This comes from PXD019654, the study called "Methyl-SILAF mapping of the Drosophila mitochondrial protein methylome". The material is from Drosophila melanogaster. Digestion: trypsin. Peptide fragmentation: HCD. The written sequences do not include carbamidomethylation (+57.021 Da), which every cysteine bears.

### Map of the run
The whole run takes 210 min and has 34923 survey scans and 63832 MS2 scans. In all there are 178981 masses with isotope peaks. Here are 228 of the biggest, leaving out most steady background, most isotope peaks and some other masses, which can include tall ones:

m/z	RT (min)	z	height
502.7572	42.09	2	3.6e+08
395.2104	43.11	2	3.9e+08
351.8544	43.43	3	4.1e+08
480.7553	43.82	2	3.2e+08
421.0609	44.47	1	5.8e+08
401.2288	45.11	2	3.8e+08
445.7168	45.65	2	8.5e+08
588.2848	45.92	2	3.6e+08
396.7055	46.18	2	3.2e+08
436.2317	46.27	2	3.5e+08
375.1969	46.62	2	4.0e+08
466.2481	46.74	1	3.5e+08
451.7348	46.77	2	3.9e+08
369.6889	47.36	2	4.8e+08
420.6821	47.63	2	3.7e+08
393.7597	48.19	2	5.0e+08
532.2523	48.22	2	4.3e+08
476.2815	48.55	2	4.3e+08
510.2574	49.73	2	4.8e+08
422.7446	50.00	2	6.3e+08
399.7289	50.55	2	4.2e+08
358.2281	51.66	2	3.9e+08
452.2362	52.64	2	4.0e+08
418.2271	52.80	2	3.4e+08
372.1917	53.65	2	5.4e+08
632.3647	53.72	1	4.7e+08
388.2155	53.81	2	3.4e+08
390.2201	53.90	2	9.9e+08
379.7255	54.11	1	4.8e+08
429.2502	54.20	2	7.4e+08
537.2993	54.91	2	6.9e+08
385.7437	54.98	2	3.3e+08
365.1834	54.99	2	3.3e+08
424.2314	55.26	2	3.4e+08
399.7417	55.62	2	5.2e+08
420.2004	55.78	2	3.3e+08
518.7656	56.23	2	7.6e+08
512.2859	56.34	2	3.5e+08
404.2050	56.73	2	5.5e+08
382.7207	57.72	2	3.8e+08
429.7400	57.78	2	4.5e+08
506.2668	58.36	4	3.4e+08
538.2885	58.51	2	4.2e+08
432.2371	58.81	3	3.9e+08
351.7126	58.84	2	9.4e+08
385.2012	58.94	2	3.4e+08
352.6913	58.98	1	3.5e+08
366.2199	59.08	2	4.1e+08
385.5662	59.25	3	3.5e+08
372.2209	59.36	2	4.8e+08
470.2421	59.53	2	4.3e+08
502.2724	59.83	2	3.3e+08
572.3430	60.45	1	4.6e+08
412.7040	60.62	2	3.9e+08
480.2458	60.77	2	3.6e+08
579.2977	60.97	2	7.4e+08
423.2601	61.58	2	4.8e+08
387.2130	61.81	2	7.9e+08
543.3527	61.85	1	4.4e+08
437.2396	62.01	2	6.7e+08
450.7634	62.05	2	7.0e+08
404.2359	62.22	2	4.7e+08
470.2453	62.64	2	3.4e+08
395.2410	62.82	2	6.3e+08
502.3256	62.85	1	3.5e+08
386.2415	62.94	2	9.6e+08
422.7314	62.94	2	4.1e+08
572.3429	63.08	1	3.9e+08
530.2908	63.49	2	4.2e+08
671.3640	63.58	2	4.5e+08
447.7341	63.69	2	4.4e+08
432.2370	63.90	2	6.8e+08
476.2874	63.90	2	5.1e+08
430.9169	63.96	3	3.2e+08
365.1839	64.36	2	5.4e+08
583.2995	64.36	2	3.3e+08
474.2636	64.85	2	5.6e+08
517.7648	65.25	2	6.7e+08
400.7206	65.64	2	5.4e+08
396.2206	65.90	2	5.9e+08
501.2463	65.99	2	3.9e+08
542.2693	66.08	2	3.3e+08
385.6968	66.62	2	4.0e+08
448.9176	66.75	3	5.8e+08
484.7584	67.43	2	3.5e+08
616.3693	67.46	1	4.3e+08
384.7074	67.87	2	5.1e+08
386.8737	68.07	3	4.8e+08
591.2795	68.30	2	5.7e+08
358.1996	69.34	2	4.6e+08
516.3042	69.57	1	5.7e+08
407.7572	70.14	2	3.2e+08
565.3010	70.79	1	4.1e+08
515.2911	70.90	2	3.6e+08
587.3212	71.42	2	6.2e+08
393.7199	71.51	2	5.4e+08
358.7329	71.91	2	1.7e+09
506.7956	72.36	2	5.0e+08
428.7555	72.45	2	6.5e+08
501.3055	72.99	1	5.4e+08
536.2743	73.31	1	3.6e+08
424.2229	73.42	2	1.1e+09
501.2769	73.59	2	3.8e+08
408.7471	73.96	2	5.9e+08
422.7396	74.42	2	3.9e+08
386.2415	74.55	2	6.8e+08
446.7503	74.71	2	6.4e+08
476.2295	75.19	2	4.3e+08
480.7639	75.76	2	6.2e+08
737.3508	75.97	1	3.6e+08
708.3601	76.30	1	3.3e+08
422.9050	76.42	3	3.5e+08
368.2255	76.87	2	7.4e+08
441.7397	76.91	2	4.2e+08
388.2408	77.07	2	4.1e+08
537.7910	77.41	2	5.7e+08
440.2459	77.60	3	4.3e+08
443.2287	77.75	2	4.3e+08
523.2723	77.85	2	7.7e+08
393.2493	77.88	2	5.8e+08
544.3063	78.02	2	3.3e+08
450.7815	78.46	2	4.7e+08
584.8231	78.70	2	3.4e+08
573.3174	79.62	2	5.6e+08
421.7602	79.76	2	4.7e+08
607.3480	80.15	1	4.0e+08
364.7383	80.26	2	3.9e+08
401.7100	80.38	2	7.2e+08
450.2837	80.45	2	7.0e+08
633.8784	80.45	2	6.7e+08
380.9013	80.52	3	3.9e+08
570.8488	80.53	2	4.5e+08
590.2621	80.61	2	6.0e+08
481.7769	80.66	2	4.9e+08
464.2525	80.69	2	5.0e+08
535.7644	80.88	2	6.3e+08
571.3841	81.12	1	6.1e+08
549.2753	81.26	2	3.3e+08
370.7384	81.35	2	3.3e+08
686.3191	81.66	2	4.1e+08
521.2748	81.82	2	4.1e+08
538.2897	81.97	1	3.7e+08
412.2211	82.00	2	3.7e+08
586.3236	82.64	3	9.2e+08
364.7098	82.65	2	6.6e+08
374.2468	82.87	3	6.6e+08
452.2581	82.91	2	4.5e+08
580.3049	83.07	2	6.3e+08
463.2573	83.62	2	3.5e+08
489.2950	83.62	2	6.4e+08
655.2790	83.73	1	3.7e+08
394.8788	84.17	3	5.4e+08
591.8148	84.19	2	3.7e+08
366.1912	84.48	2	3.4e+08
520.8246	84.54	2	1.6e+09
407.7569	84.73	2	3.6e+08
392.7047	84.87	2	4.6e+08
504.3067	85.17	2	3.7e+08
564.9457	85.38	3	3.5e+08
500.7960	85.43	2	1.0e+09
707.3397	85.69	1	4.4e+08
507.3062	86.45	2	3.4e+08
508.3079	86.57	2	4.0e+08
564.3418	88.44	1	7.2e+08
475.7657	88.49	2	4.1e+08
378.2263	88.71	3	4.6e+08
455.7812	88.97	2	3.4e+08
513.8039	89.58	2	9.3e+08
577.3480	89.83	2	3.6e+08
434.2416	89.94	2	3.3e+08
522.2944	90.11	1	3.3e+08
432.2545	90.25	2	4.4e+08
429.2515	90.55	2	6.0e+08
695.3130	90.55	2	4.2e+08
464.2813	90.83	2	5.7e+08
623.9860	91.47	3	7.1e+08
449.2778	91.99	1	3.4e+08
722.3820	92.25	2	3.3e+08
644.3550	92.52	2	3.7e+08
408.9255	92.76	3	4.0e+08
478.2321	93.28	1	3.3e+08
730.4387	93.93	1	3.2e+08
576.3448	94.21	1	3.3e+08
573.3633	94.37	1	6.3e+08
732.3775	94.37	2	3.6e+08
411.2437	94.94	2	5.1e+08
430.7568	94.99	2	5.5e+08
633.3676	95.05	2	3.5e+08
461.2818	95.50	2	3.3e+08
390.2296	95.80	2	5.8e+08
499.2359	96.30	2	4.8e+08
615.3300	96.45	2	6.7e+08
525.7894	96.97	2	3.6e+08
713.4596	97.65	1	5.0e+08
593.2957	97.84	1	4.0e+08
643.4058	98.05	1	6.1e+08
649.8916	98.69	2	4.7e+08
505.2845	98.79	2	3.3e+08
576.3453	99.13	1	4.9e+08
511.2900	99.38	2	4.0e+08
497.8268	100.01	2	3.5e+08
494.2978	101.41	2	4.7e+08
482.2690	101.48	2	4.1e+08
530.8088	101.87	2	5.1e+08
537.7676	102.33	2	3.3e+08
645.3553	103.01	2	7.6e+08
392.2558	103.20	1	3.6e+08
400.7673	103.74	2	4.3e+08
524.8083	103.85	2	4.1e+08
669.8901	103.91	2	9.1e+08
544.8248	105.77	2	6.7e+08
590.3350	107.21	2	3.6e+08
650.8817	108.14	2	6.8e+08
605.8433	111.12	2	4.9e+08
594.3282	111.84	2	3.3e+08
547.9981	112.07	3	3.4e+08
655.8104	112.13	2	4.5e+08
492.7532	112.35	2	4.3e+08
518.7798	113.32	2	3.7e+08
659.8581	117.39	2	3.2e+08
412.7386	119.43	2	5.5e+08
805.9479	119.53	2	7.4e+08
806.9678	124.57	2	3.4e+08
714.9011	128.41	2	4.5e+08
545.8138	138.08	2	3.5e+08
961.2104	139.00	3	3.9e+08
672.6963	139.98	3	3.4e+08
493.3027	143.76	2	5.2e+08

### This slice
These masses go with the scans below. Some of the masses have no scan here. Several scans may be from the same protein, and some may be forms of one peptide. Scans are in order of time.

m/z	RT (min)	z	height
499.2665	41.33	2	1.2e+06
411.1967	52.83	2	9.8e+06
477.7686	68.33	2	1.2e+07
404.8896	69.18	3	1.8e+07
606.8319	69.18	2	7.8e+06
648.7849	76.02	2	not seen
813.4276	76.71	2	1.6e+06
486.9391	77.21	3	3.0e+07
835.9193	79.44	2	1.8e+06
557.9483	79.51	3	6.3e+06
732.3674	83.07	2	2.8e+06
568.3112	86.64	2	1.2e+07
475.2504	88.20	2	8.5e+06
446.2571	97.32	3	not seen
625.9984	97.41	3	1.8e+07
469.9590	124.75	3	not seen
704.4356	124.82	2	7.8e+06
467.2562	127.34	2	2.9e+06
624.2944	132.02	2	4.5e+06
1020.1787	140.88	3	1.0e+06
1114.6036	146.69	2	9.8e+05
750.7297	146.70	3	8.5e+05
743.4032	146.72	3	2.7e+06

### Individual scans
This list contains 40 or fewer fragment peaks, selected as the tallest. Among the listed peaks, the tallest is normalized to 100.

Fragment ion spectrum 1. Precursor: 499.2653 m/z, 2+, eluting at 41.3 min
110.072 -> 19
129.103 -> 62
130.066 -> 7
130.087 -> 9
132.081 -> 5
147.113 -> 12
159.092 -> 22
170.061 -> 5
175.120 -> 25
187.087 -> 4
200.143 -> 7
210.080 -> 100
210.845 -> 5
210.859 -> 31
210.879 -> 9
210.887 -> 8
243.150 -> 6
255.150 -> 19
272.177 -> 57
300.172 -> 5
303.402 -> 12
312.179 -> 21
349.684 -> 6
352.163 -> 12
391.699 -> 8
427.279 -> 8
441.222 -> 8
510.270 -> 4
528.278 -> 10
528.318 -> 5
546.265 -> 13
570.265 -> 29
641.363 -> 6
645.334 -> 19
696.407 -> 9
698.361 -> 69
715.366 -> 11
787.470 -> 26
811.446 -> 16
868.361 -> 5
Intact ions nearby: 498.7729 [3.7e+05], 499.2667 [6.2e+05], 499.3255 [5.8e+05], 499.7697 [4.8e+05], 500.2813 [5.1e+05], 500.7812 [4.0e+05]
Proposed peptides:
1. WIKEEHR (very high, 99%)
Assignments: 110.072 is immonium H, 159.092 is immonium W, 175.120 is y1, 272.177 is a2, 300.172 is b2, 312.179 is y2, 349.684 is y5^2+, 441.222 is y3, 570.265 is y4, 698.361 is y5, 811.446 is y6

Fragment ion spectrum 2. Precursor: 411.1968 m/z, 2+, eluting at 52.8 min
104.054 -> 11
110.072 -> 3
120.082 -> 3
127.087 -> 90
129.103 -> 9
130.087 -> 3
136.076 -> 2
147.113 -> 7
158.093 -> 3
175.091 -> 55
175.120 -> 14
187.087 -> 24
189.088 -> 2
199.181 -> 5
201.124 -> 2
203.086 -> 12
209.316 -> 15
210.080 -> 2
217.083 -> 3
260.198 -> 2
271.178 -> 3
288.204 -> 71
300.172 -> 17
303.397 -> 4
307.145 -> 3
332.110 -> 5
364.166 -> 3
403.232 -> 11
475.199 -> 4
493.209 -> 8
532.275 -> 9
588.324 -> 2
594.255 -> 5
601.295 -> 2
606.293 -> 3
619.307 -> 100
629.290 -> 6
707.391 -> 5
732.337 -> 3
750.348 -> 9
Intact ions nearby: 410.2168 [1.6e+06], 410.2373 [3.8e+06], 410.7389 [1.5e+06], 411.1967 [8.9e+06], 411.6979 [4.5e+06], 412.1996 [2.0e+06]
Proposed peptides:
1. AMSEDLR (very high, 99%)
Assignments: 104.054 is immonium M, 158.093 is y1-NH3, 175.091 is a2, 175.120 is y1, 189.088 is int(SE-CO), 203.086 is b2, 217.083 is int(SE), 271.178 is y2-NH3, 288.204 is y2, 332.110 is int(SED), 403.232 is y3, 532.275 is y4, 601.295 is y5-H2O, 619.307 is y5, 732.337 is y6-H2O, 750.348 is y6

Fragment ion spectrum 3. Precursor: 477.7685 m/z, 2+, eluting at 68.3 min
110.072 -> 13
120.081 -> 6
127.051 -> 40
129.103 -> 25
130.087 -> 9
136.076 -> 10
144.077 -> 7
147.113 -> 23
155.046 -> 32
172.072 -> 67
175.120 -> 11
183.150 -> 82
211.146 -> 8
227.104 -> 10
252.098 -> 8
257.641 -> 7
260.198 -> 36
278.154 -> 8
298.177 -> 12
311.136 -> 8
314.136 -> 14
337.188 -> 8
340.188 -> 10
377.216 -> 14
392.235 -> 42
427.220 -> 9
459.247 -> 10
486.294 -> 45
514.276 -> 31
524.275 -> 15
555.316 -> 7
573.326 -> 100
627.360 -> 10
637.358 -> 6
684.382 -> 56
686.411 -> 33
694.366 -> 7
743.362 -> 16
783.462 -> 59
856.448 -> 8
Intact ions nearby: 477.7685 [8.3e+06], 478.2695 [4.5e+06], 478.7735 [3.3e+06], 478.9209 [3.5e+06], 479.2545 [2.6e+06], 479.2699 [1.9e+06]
Proposed peptides:
1. GNPISPELK (very high, 99%)
Assignments: 129.103 is y1-H2O, 130.087 is y1-NH3, 144.077 is a2, 147.113 is y1, 155.046 is b2-NH3, 172.072 is b2, 183.150 is int(PI-CO), 211.146 is int(PI), 227.104 is int(PE), 252.098 is b3-NH3, 260.198 is y2, 298.177 is int(PIS), 314.136 is int(SPE), 340.188 is int(PEL), 392.235 is y7^2+, 427.220 is int(ISPE), 486.294 is y4, 524.275 is int(PISPE), 555.316 is y5-H2O, 573.326 is y5, 637.358 is int(PISPEL), 686.411 is y6, 783.462 is y7

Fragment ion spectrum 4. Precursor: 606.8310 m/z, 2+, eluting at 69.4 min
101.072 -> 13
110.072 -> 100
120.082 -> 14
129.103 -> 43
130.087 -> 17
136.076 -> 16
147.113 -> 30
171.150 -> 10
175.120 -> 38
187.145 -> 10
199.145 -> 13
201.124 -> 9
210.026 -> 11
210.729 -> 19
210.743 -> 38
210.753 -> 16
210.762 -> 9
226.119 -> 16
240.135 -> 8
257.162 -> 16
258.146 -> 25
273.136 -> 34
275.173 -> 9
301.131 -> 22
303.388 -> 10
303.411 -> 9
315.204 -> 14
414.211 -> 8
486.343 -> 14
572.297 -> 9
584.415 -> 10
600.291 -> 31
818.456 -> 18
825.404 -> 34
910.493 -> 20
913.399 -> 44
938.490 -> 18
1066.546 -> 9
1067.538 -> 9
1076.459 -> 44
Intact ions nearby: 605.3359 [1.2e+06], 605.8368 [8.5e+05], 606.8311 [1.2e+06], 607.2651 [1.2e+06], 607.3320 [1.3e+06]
Proposed peptides:
1. REQWPQIQK (very high, 99%)
Assignments: 101.072 is immonium Q, 129.103 is y1-H2O, 130.087 is y1-NH3, 147.113 is y1, 257.162 is y2-H2O, 258.146 is y2-NH3, 275.173 is y2, 414.211 is b3, 572.297 is a4, 600.291 is b4, 825.404 is b6, 910.493 is a7, 938.490 is b7, 1066.546 is b8

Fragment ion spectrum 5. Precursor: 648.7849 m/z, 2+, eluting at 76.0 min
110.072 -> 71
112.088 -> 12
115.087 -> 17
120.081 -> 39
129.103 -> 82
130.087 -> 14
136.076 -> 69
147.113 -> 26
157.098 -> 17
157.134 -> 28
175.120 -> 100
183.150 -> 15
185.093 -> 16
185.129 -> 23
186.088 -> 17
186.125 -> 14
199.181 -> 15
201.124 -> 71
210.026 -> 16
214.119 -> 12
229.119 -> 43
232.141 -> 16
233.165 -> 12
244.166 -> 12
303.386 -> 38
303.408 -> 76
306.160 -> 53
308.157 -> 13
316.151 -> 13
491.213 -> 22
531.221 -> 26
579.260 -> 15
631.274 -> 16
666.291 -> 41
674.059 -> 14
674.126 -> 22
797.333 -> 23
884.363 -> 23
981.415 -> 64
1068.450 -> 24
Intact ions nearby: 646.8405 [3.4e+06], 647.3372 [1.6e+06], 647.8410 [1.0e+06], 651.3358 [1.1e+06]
Proposed peptides:
1. DLSPSMSMSEGR (very high, 99%)
Assignments: 112.088 is immonium R-NH3, 175.120 is y1, 201.124 is a2, 229.119 is b2, 232.141 is y2, 316.151 is b3, 491.213 is y9^2+, 579.260 is y5, 631.274 is b6, 666.291 is y6, 797.333 is y7, 884.363 is y8, 981.415 is y9, 1068.450 is y10

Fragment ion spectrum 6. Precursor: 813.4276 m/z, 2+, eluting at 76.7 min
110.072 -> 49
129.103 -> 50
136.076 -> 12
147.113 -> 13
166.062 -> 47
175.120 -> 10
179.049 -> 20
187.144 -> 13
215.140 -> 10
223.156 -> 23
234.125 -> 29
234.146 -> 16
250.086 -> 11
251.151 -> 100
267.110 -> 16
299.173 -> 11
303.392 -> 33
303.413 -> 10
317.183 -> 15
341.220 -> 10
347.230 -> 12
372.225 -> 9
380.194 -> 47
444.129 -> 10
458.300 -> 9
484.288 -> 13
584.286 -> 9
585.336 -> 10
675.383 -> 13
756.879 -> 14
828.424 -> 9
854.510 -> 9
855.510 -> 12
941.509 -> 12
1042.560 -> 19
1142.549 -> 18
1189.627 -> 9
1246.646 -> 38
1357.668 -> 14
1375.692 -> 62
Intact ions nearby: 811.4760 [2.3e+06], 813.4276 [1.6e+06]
Proposed peptides:
1. IHEGFTLNETHLSK (high, 90%)
Assignments: 110.072 is immonium H, 129.103 is y1-H2O, 147.113 is y1, 187.144 is int(TL-CO), 215.140 is int(TL), 223.156 is a2, 234.146 is y2, 251.151 is b2, 267.110 is int(HE), 347.230 is y3, 380.194 is b3, 484.288 is y4, 584.286 is b5, 585.336 is y5, 756.879 is y13^2+, 828.424 is y7, 941.509 is y8, 1042.560 is y9, 1142.549 is b10, 1189.627 is y10, 1246.646 is y11, 1357.668 is y12-H2O, 1375.692 is y12

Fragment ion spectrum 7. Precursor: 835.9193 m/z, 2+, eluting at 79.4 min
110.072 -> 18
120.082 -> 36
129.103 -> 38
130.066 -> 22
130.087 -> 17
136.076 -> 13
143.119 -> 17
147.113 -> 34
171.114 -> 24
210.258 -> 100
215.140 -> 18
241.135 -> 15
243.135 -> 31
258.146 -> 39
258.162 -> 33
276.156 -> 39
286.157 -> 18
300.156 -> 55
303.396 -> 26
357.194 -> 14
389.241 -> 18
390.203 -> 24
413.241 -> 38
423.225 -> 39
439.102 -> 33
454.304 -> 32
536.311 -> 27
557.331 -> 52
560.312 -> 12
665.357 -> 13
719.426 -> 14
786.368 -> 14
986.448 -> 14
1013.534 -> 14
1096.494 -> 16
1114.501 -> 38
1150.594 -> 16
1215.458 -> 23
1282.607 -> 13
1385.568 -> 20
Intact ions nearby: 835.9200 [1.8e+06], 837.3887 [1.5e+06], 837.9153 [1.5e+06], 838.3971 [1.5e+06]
Proposed peptides:
1. ELFMHQEAQPAIEK (very high, 99%)
Assignments: 110.072 is immonium H, 120.082 is immonium F, 129.103 is y1-H2O, 130.087 is y1-NH3, 147.113 is y1, 215.140 is a2, 243.135 is b2, 258.146 is y2-H2O, 276.156 is y2, 389.241 is y3, 390.203 is b3, 557.331 is y5, 786.368 is b6, 986.448 is b8, 1013.534 is y9, 1096.494 is b9-H2O, 1114.501 is b9, 1150.594 is y10, 1282.607 is b11

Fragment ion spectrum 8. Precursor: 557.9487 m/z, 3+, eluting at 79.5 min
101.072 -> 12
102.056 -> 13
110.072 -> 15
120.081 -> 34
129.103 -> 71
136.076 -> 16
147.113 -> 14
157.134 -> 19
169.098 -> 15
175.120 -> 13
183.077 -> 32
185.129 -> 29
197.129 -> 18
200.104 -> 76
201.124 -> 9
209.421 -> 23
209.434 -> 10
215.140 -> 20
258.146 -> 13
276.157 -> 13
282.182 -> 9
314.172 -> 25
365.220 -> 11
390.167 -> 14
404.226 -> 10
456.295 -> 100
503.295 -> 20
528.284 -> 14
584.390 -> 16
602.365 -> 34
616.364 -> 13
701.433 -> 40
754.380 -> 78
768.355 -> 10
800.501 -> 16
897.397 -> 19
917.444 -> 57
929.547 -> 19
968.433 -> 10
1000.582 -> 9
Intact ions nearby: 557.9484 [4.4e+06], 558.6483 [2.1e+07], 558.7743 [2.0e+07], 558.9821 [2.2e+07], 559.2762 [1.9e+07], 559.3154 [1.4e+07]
Proposed peptides:
1. ELFMHQEAQPAIEK with an M+1 precursor (low, 60%)
Assignments: 101.072 is immonium Q, 102.056 is a1, 110.072 is immonium H, 120.081 is immonium F, 129.103 is y1-H2O, 147.113 is y1, 215.140 is a2, 258.146 is y2-H2O, 276.157 is y2, 768.355 is b6-H2O, 897.397 is b7-H2O, 968.433 is b8-H2O

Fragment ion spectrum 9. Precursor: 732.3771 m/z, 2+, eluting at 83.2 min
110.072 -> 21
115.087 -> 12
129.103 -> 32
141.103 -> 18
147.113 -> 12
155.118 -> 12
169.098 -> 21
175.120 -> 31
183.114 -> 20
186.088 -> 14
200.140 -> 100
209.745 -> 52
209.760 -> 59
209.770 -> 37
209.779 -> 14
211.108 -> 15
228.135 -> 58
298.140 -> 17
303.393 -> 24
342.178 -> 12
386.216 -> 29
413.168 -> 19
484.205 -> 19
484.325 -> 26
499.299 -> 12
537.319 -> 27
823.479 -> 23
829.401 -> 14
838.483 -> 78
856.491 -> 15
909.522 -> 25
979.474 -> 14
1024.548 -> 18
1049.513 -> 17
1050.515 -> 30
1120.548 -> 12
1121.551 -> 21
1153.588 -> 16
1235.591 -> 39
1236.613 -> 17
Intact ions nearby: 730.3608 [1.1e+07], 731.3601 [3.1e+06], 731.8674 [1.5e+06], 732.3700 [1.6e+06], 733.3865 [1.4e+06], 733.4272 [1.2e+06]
Proposed peptides:
1. AAPAEDAPIEIPNR (high, 90%)
Assignments: 115.087 is a2, 175.120 is y1, 298.140 is int(PAE), 386.216 is y3, 413.168 is int(PAED), 484.205 is int(PAEDA), 499.299 is y4, 838.483 is y7, 909.522 is y8, 1024.548 is y9, 1153.588 is y10

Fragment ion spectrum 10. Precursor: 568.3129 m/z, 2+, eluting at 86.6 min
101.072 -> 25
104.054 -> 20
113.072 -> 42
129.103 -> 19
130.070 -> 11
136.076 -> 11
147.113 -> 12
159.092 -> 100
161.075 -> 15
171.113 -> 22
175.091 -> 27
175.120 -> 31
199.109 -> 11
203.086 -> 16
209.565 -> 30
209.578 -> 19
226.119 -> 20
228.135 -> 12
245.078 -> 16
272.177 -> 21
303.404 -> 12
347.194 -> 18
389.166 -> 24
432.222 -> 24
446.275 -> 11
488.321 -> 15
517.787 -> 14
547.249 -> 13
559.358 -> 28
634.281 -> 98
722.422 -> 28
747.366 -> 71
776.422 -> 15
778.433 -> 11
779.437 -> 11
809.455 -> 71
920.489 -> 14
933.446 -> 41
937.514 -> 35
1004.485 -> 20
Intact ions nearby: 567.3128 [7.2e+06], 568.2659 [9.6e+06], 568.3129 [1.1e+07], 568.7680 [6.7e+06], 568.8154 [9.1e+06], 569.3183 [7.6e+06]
Proposed peptides:
1. TPQSYASLIR (very high, 99%)
Assignments: 101.072 is immonium Q, 136.076 is immonium Y, 171.113 is a2, 175.120 is y1, 199.109 is b2, 488.321 is y4, 517.787 is y9^2+, 559.358 is y5, 722.422 is y6, 809.455 is y7, 920.489 is y8-NH3, 937.514 is y8
Looks chimeric with: MAWLSDQER, 2+, precursor 568.27. Ions: 203.086 is b2, 389.166 is b3, 432.222 is y3, 547.249 is y4, 634.281 is y5, 747.366 is y6, 933.446 is y7, 1004.485 is y8

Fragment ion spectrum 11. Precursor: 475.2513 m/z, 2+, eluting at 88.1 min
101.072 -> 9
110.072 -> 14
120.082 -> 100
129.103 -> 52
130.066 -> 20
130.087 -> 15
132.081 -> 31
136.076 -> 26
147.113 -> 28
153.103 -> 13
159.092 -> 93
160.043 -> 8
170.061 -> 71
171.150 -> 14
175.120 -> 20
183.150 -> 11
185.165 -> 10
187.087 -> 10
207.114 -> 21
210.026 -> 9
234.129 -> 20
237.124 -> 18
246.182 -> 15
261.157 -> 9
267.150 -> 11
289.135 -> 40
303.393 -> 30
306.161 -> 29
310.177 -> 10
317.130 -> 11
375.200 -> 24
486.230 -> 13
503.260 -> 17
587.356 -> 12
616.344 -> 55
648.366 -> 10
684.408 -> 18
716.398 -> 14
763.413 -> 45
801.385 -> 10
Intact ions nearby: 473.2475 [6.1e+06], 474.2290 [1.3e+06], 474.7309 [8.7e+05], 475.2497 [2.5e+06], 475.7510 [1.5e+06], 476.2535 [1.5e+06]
Proposed peptides:
1. WFLQNNK (very high, 99%)
Assignments: 101.072 is immonium Q, 120.082 is immonium F, 129.103 is y1-H2O, 130.087 is y1-NH3, 147.113 is y1, 159.092 is immonium W, 261.157 is y2, 306.161 is a2, 375.200 is y3, 486.230 is y4-NH3, 503.260 is y4, 616.344 is y5, 763.413 is y6

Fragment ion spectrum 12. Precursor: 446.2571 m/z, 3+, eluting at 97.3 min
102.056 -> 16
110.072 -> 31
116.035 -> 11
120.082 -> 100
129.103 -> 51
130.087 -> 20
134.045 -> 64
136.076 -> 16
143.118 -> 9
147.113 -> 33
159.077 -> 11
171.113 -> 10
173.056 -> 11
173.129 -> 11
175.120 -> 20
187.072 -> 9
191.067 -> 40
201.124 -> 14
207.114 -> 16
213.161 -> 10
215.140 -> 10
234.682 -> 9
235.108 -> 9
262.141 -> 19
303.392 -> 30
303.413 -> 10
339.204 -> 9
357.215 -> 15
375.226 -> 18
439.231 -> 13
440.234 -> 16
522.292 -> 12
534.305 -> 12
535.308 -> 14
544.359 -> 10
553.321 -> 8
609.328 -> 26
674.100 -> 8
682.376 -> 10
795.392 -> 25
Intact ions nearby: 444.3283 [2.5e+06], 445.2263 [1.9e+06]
Proposed peptides:
1. LKSLVGESFLDK with an M+1 precursor (very high, 99%)
Assignments: 102.056 is immonium E, 120.082 is immonium F, 129.103 is y1-H2O, 130.087 is y1-NH3, 147.113 is y1, 262.141 is y2, 357.215 is y3-H2O, 375.226 is y3, 522.292 is y4, 609.328 is y5, 795.392 is y7

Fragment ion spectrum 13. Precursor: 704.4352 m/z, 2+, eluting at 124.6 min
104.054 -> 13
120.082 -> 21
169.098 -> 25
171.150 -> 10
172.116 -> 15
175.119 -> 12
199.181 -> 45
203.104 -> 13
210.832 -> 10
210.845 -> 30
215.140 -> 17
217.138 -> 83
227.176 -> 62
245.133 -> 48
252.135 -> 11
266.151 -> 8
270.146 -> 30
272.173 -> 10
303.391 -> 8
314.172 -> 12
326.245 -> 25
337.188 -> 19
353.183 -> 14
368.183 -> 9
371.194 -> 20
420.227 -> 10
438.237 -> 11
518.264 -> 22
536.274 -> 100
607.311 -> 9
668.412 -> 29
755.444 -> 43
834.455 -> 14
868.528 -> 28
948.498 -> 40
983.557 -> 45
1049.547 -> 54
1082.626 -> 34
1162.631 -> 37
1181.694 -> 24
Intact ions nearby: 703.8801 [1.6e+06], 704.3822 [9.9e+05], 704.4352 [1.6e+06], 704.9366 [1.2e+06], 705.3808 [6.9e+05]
Proposed peptides:
1. LIVVDISPISVPR (very high, 99%)
Assignments: 175.119 is y1, 199.181 is a2, 227.176 is b2, 272.173 is y2, 314.172 is int(VVD), 326.245 is b3, 668.412 is y6, 755.444 is y7, 868.528 is y8, 983.557 is y9, 1082.626 is y10, 1181.694 is y11
Looks chimeric with: MLLTNMNTLLSR, 2+, precursor 703.88. Ions: 245.133 is b2, 834.455 is y7, 948.498 is y8, 1049.547 is y9, 1162.631 is y10

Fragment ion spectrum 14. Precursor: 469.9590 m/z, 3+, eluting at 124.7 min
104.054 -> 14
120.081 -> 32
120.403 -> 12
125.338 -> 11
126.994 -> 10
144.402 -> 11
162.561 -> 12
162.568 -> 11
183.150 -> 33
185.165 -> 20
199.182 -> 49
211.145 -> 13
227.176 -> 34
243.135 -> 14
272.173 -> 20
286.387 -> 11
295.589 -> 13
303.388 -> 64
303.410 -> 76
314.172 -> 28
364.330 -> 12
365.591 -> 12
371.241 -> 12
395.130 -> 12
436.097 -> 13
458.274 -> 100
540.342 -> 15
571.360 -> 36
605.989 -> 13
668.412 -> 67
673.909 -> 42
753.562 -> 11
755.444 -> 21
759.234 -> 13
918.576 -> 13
The same neutral mass as scan 13, in a different charge state and at about the same time. The peaks in common include that scan's b2, y2, y6 and y7.
Proposed peptides:
1. LIVVDISPISVPR (very high, 99%)
Assignments: 183.150 is int(PI-CO), 199.182 is a2, 211.145 is int(PI), 227.176 is b2, 272.173 is y2, 314.172 is int(VVD), 371.241 is y3, 458.274 is y4, 540.342 is b5, 571.360 is y5, 668.412 is y6, 755.444 is y7

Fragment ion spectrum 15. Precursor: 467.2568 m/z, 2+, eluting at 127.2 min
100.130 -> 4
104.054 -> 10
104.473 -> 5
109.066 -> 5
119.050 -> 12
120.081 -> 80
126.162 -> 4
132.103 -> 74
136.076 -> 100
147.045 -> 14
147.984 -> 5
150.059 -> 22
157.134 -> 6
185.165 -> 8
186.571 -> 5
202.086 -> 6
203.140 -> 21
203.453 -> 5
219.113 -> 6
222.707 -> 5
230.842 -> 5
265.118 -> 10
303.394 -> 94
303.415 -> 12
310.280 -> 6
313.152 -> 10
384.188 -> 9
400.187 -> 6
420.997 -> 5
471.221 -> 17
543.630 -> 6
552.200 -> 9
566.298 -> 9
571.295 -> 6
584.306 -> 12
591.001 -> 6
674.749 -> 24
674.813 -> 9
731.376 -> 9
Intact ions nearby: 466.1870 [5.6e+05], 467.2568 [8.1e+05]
Proposed peptides:
1. SPSQALFAL (very high, 99%)
Assignments: 120.081 is immonium F, 132.103 is y1, 203.140 is y2, 313.152 is int(PSQ), 384.188 is int(PSQA), 400.187 is b4, 471.221 is b5, 566.298 is b6-H2O, 584.306 is b6, 731.376 is b7

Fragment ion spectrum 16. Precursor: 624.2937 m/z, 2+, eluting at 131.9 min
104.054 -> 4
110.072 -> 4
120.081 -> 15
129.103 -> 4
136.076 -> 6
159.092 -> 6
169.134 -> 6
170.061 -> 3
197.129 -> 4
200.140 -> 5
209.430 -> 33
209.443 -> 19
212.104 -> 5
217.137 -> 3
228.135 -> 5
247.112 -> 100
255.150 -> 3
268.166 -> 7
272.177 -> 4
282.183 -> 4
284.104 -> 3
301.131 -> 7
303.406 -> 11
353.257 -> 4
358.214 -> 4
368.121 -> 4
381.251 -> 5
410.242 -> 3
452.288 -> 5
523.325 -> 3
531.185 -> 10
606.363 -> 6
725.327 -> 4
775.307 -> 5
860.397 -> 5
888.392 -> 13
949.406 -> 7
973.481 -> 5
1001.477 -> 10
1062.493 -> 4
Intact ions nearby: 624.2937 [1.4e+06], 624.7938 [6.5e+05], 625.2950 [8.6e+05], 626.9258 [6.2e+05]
Proposed peptides:
1. YHDDPFLIPM (very high, 99%)
Assignments: 104.054 is immonium M, 110.072 is immonium H, 120.081 is immonium F, 136.076 is immonium Y, 247.112 is y2, 301.131 is b2, 358.214 is int(PFL), 368.121 is int(HDD), 531.185 is b4, 775.307 is b6, 860.397 is a7, 888.392 is b7, 973.481 is a8, 1001.477 is b8

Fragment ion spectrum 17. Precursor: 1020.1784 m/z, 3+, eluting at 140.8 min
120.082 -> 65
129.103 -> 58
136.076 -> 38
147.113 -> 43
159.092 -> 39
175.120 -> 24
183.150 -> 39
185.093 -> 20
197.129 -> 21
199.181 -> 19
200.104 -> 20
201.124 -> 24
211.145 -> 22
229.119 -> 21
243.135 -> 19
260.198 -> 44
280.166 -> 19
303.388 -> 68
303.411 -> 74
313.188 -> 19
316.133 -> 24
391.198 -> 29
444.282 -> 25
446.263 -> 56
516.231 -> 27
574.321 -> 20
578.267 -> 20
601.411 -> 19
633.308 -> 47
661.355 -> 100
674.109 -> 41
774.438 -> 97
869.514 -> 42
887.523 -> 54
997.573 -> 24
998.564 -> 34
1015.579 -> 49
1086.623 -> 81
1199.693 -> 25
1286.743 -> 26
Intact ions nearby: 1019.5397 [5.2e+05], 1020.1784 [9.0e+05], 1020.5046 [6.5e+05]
Proposed peptides:
1. FAPSMVYTEDSVVDETSLAQLISQGELK with an M+1 precursor (high, 90%)
Assignments: 120.082 is immonium F, 129.103 is y1-H2O, 136.076 is immonium Y, 147.113 is y1, 185.093 is int(PS), 200.104 is int(AQ), 201.124 is int(SL), 243.135 is int(EL), 260.198 is y2, 313.188 is int(LAQ), 316.133 is int(PSM), 446.263 is y4, 516.231 is b5-H2O, 574.321 is y5, 578.267 is int(PSMVY), 633.308 is b6, 661.355 is y6, 774.438 is y7, 869.514 is y8-H2O, 887.523 is y8, 997.573 is y9-H2O, 998.564 is y9-NH3, 1015.579 is y9, 1086.623 is y10, 1199.693 is y11, 1286.743 is y12

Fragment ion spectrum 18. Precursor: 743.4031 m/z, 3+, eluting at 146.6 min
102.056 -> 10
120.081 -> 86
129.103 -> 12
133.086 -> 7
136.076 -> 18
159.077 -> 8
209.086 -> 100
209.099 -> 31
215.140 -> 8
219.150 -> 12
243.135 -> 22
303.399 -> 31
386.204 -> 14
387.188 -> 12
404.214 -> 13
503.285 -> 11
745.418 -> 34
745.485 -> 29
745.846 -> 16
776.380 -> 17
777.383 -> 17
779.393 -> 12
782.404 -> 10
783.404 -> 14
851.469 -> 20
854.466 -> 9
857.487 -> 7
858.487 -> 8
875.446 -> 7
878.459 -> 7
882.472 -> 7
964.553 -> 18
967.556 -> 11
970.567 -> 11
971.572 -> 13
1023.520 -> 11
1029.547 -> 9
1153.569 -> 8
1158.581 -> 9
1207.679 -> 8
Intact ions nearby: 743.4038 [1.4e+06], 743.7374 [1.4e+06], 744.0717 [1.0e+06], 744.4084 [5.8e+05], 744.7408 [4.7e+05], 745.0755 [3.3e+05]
Proposed peptides:
1. IPGTPSLNALIEFVDASVQEK (high, 90%)
Assignments: 102.056 is immonium E, 120.081 is immonium F, 129.103 is y1-H2O, 243.135 is y4-H2O^2+, 386.204 is y3-H2O, 387.188 is y3-NH3, 404.214 is y3, 503.285 is y4, 776.380 is y7, 851.469 is b9, 875.446 is y8, 964.553 is b10

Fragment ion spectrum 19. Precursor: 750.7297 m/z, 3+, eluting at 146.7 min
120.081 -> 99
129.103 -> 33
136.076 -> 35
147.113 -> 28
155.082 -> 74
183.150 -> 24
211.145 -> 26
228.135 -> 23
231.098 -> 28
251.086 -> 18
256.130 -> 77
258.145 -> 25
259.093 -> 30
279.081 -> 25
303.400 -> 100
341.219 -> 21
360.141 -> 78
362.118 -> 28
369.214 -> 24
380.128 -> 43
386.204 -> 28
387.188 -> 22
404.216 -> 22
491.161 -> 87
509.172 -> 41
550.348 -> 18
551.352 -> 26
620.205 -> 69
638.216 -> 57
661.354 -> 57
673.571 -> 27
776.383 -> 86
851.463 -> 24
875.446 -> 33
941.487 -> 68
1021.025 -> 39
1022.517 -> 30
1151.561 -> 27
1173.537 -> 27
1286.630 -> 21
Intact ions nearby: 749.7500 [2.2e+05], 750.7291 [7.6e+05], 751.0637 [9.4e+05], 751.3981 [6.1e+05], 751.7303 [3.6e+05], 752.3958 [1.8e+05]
Compared with scan 18, the neutral mass is about 21.98 Da heavier. Shared peaks include scan 18's b9, y3, y7 and y8.
Proposed peptides:
1. IPGTPSLNALIEFVDASVQEK + a sodium ion in place of a proton (+21.982 Da) (site open) (high, 90%)
Assignments: 120.081 is immonium F, 129.103 is y1-H2O, 147.113 is y1, 183.150 is a2, 211.145 is b2, 256.130 is int(PGT), 258.145 is y2-H2O, 341.219 is a4, 369.214 is b4, 386.204 is y3-H2O, 387.188 is y3-NH3, 404.216 is y3, 661.354 is y6, 776.383 is y7, 851.463 is b9, 875.446 is y8, 941.487 is y17^2+, 1022.517 is y9, 1173.537 is y10, 1286.630 is y11

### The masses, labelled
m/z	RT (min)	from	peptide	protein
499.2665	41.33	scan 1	WIKEEHR	Ptcd3
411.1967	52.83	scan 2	AMSEDLR	sn-1-specific diacylglycerol lipase ABHD11 (Q0E5L0)
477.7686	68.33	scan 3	GNPISPELK	Ptcd3
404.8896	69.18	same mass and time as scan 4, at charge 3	REQWPQIQK	sn-1-specific diacylglycerol lipase ABHD11 (Q0E5L0)
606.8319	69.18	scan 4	REQWPQIQK	sn-1-specific diacylglycerol lipase ABHD11 (Q0E5L0)
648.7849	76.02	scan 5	DLSPSMSMSEGR	sn-1-specific diacylglycerol lipase ABHD11 (Q0E5L0)
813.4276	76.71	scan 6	IHEGFTLNETHLSK	Ptcd3
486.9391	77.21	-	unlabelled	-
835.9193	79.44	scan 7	ELFMHQEAQPAIEK	Ptcd3
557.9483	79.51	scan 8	ELFMHQEAQPAIEK with an M+1 precursor (uncertain)	Ptcd3, if the peptide is right
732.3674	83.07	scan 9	AAPAEDAPIEIPNR	Ptcd3
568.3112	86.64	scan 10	TPQSYASLIR	Ptcd3
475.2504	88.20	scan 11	WFLQNNK	Ptcd3
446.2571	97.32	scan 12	LKSLVGESFLDK with an M+1 precursor	Ptcd3
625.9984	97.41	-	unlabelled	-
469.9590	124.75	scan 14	LIVVDISPISVPR	sn-1-specific diacylglycerol lipase ABHD11 (Q0E5L0)
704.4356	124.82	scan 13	LIVVDISPISVPR	sn-1-specific diacylglycerol lipase ABHD11 (Q0E5L0)
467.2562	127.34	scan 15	SPSQALFAL	Ptcd3
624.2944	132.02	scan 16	YHDDPFLIPM	Ptcd3
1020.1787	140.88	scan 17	FAPSMVYTEDSVVDETSLAQLISQGELK with an M+1 precursor	Ptcd3
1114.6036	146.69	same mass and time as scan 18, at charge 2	IPGTPSLNALIEFVDASVQEK	Ptcd3
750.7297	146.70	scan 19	IPGTPSLNALIEFVDASVQEK and a sodium ion in place of a proton (+21.982 Da), position not fixed by the fragments	Ptcd3
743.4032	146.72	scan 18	IPGTPSLNALIEFVDASVQEK	Ptcd3

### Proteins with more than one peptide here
- Scans 1, 3, 6, 7, 9, 10, 11, 12, 15, 16, 17, 18 and 19: 12 peptides of Small ribosomal subunit protein mS39 (Ptcd3, A1Z9A8). These scans cover residues 29-42, 69-78, 99-147, 160-168, 193-199, 225-234, 581-610 and 627-652 of its 652 residues. Scan 8 may belong here too.
- Scans 2, 4, 5, 13 and 14: 4 peptides of sn-1-specific diacylglycerol lipase ABHD11 (CG2059, Q0E5L0). These scans cover residues 104-110, 147-159, 175-186 and 264-272 of its 308 residues.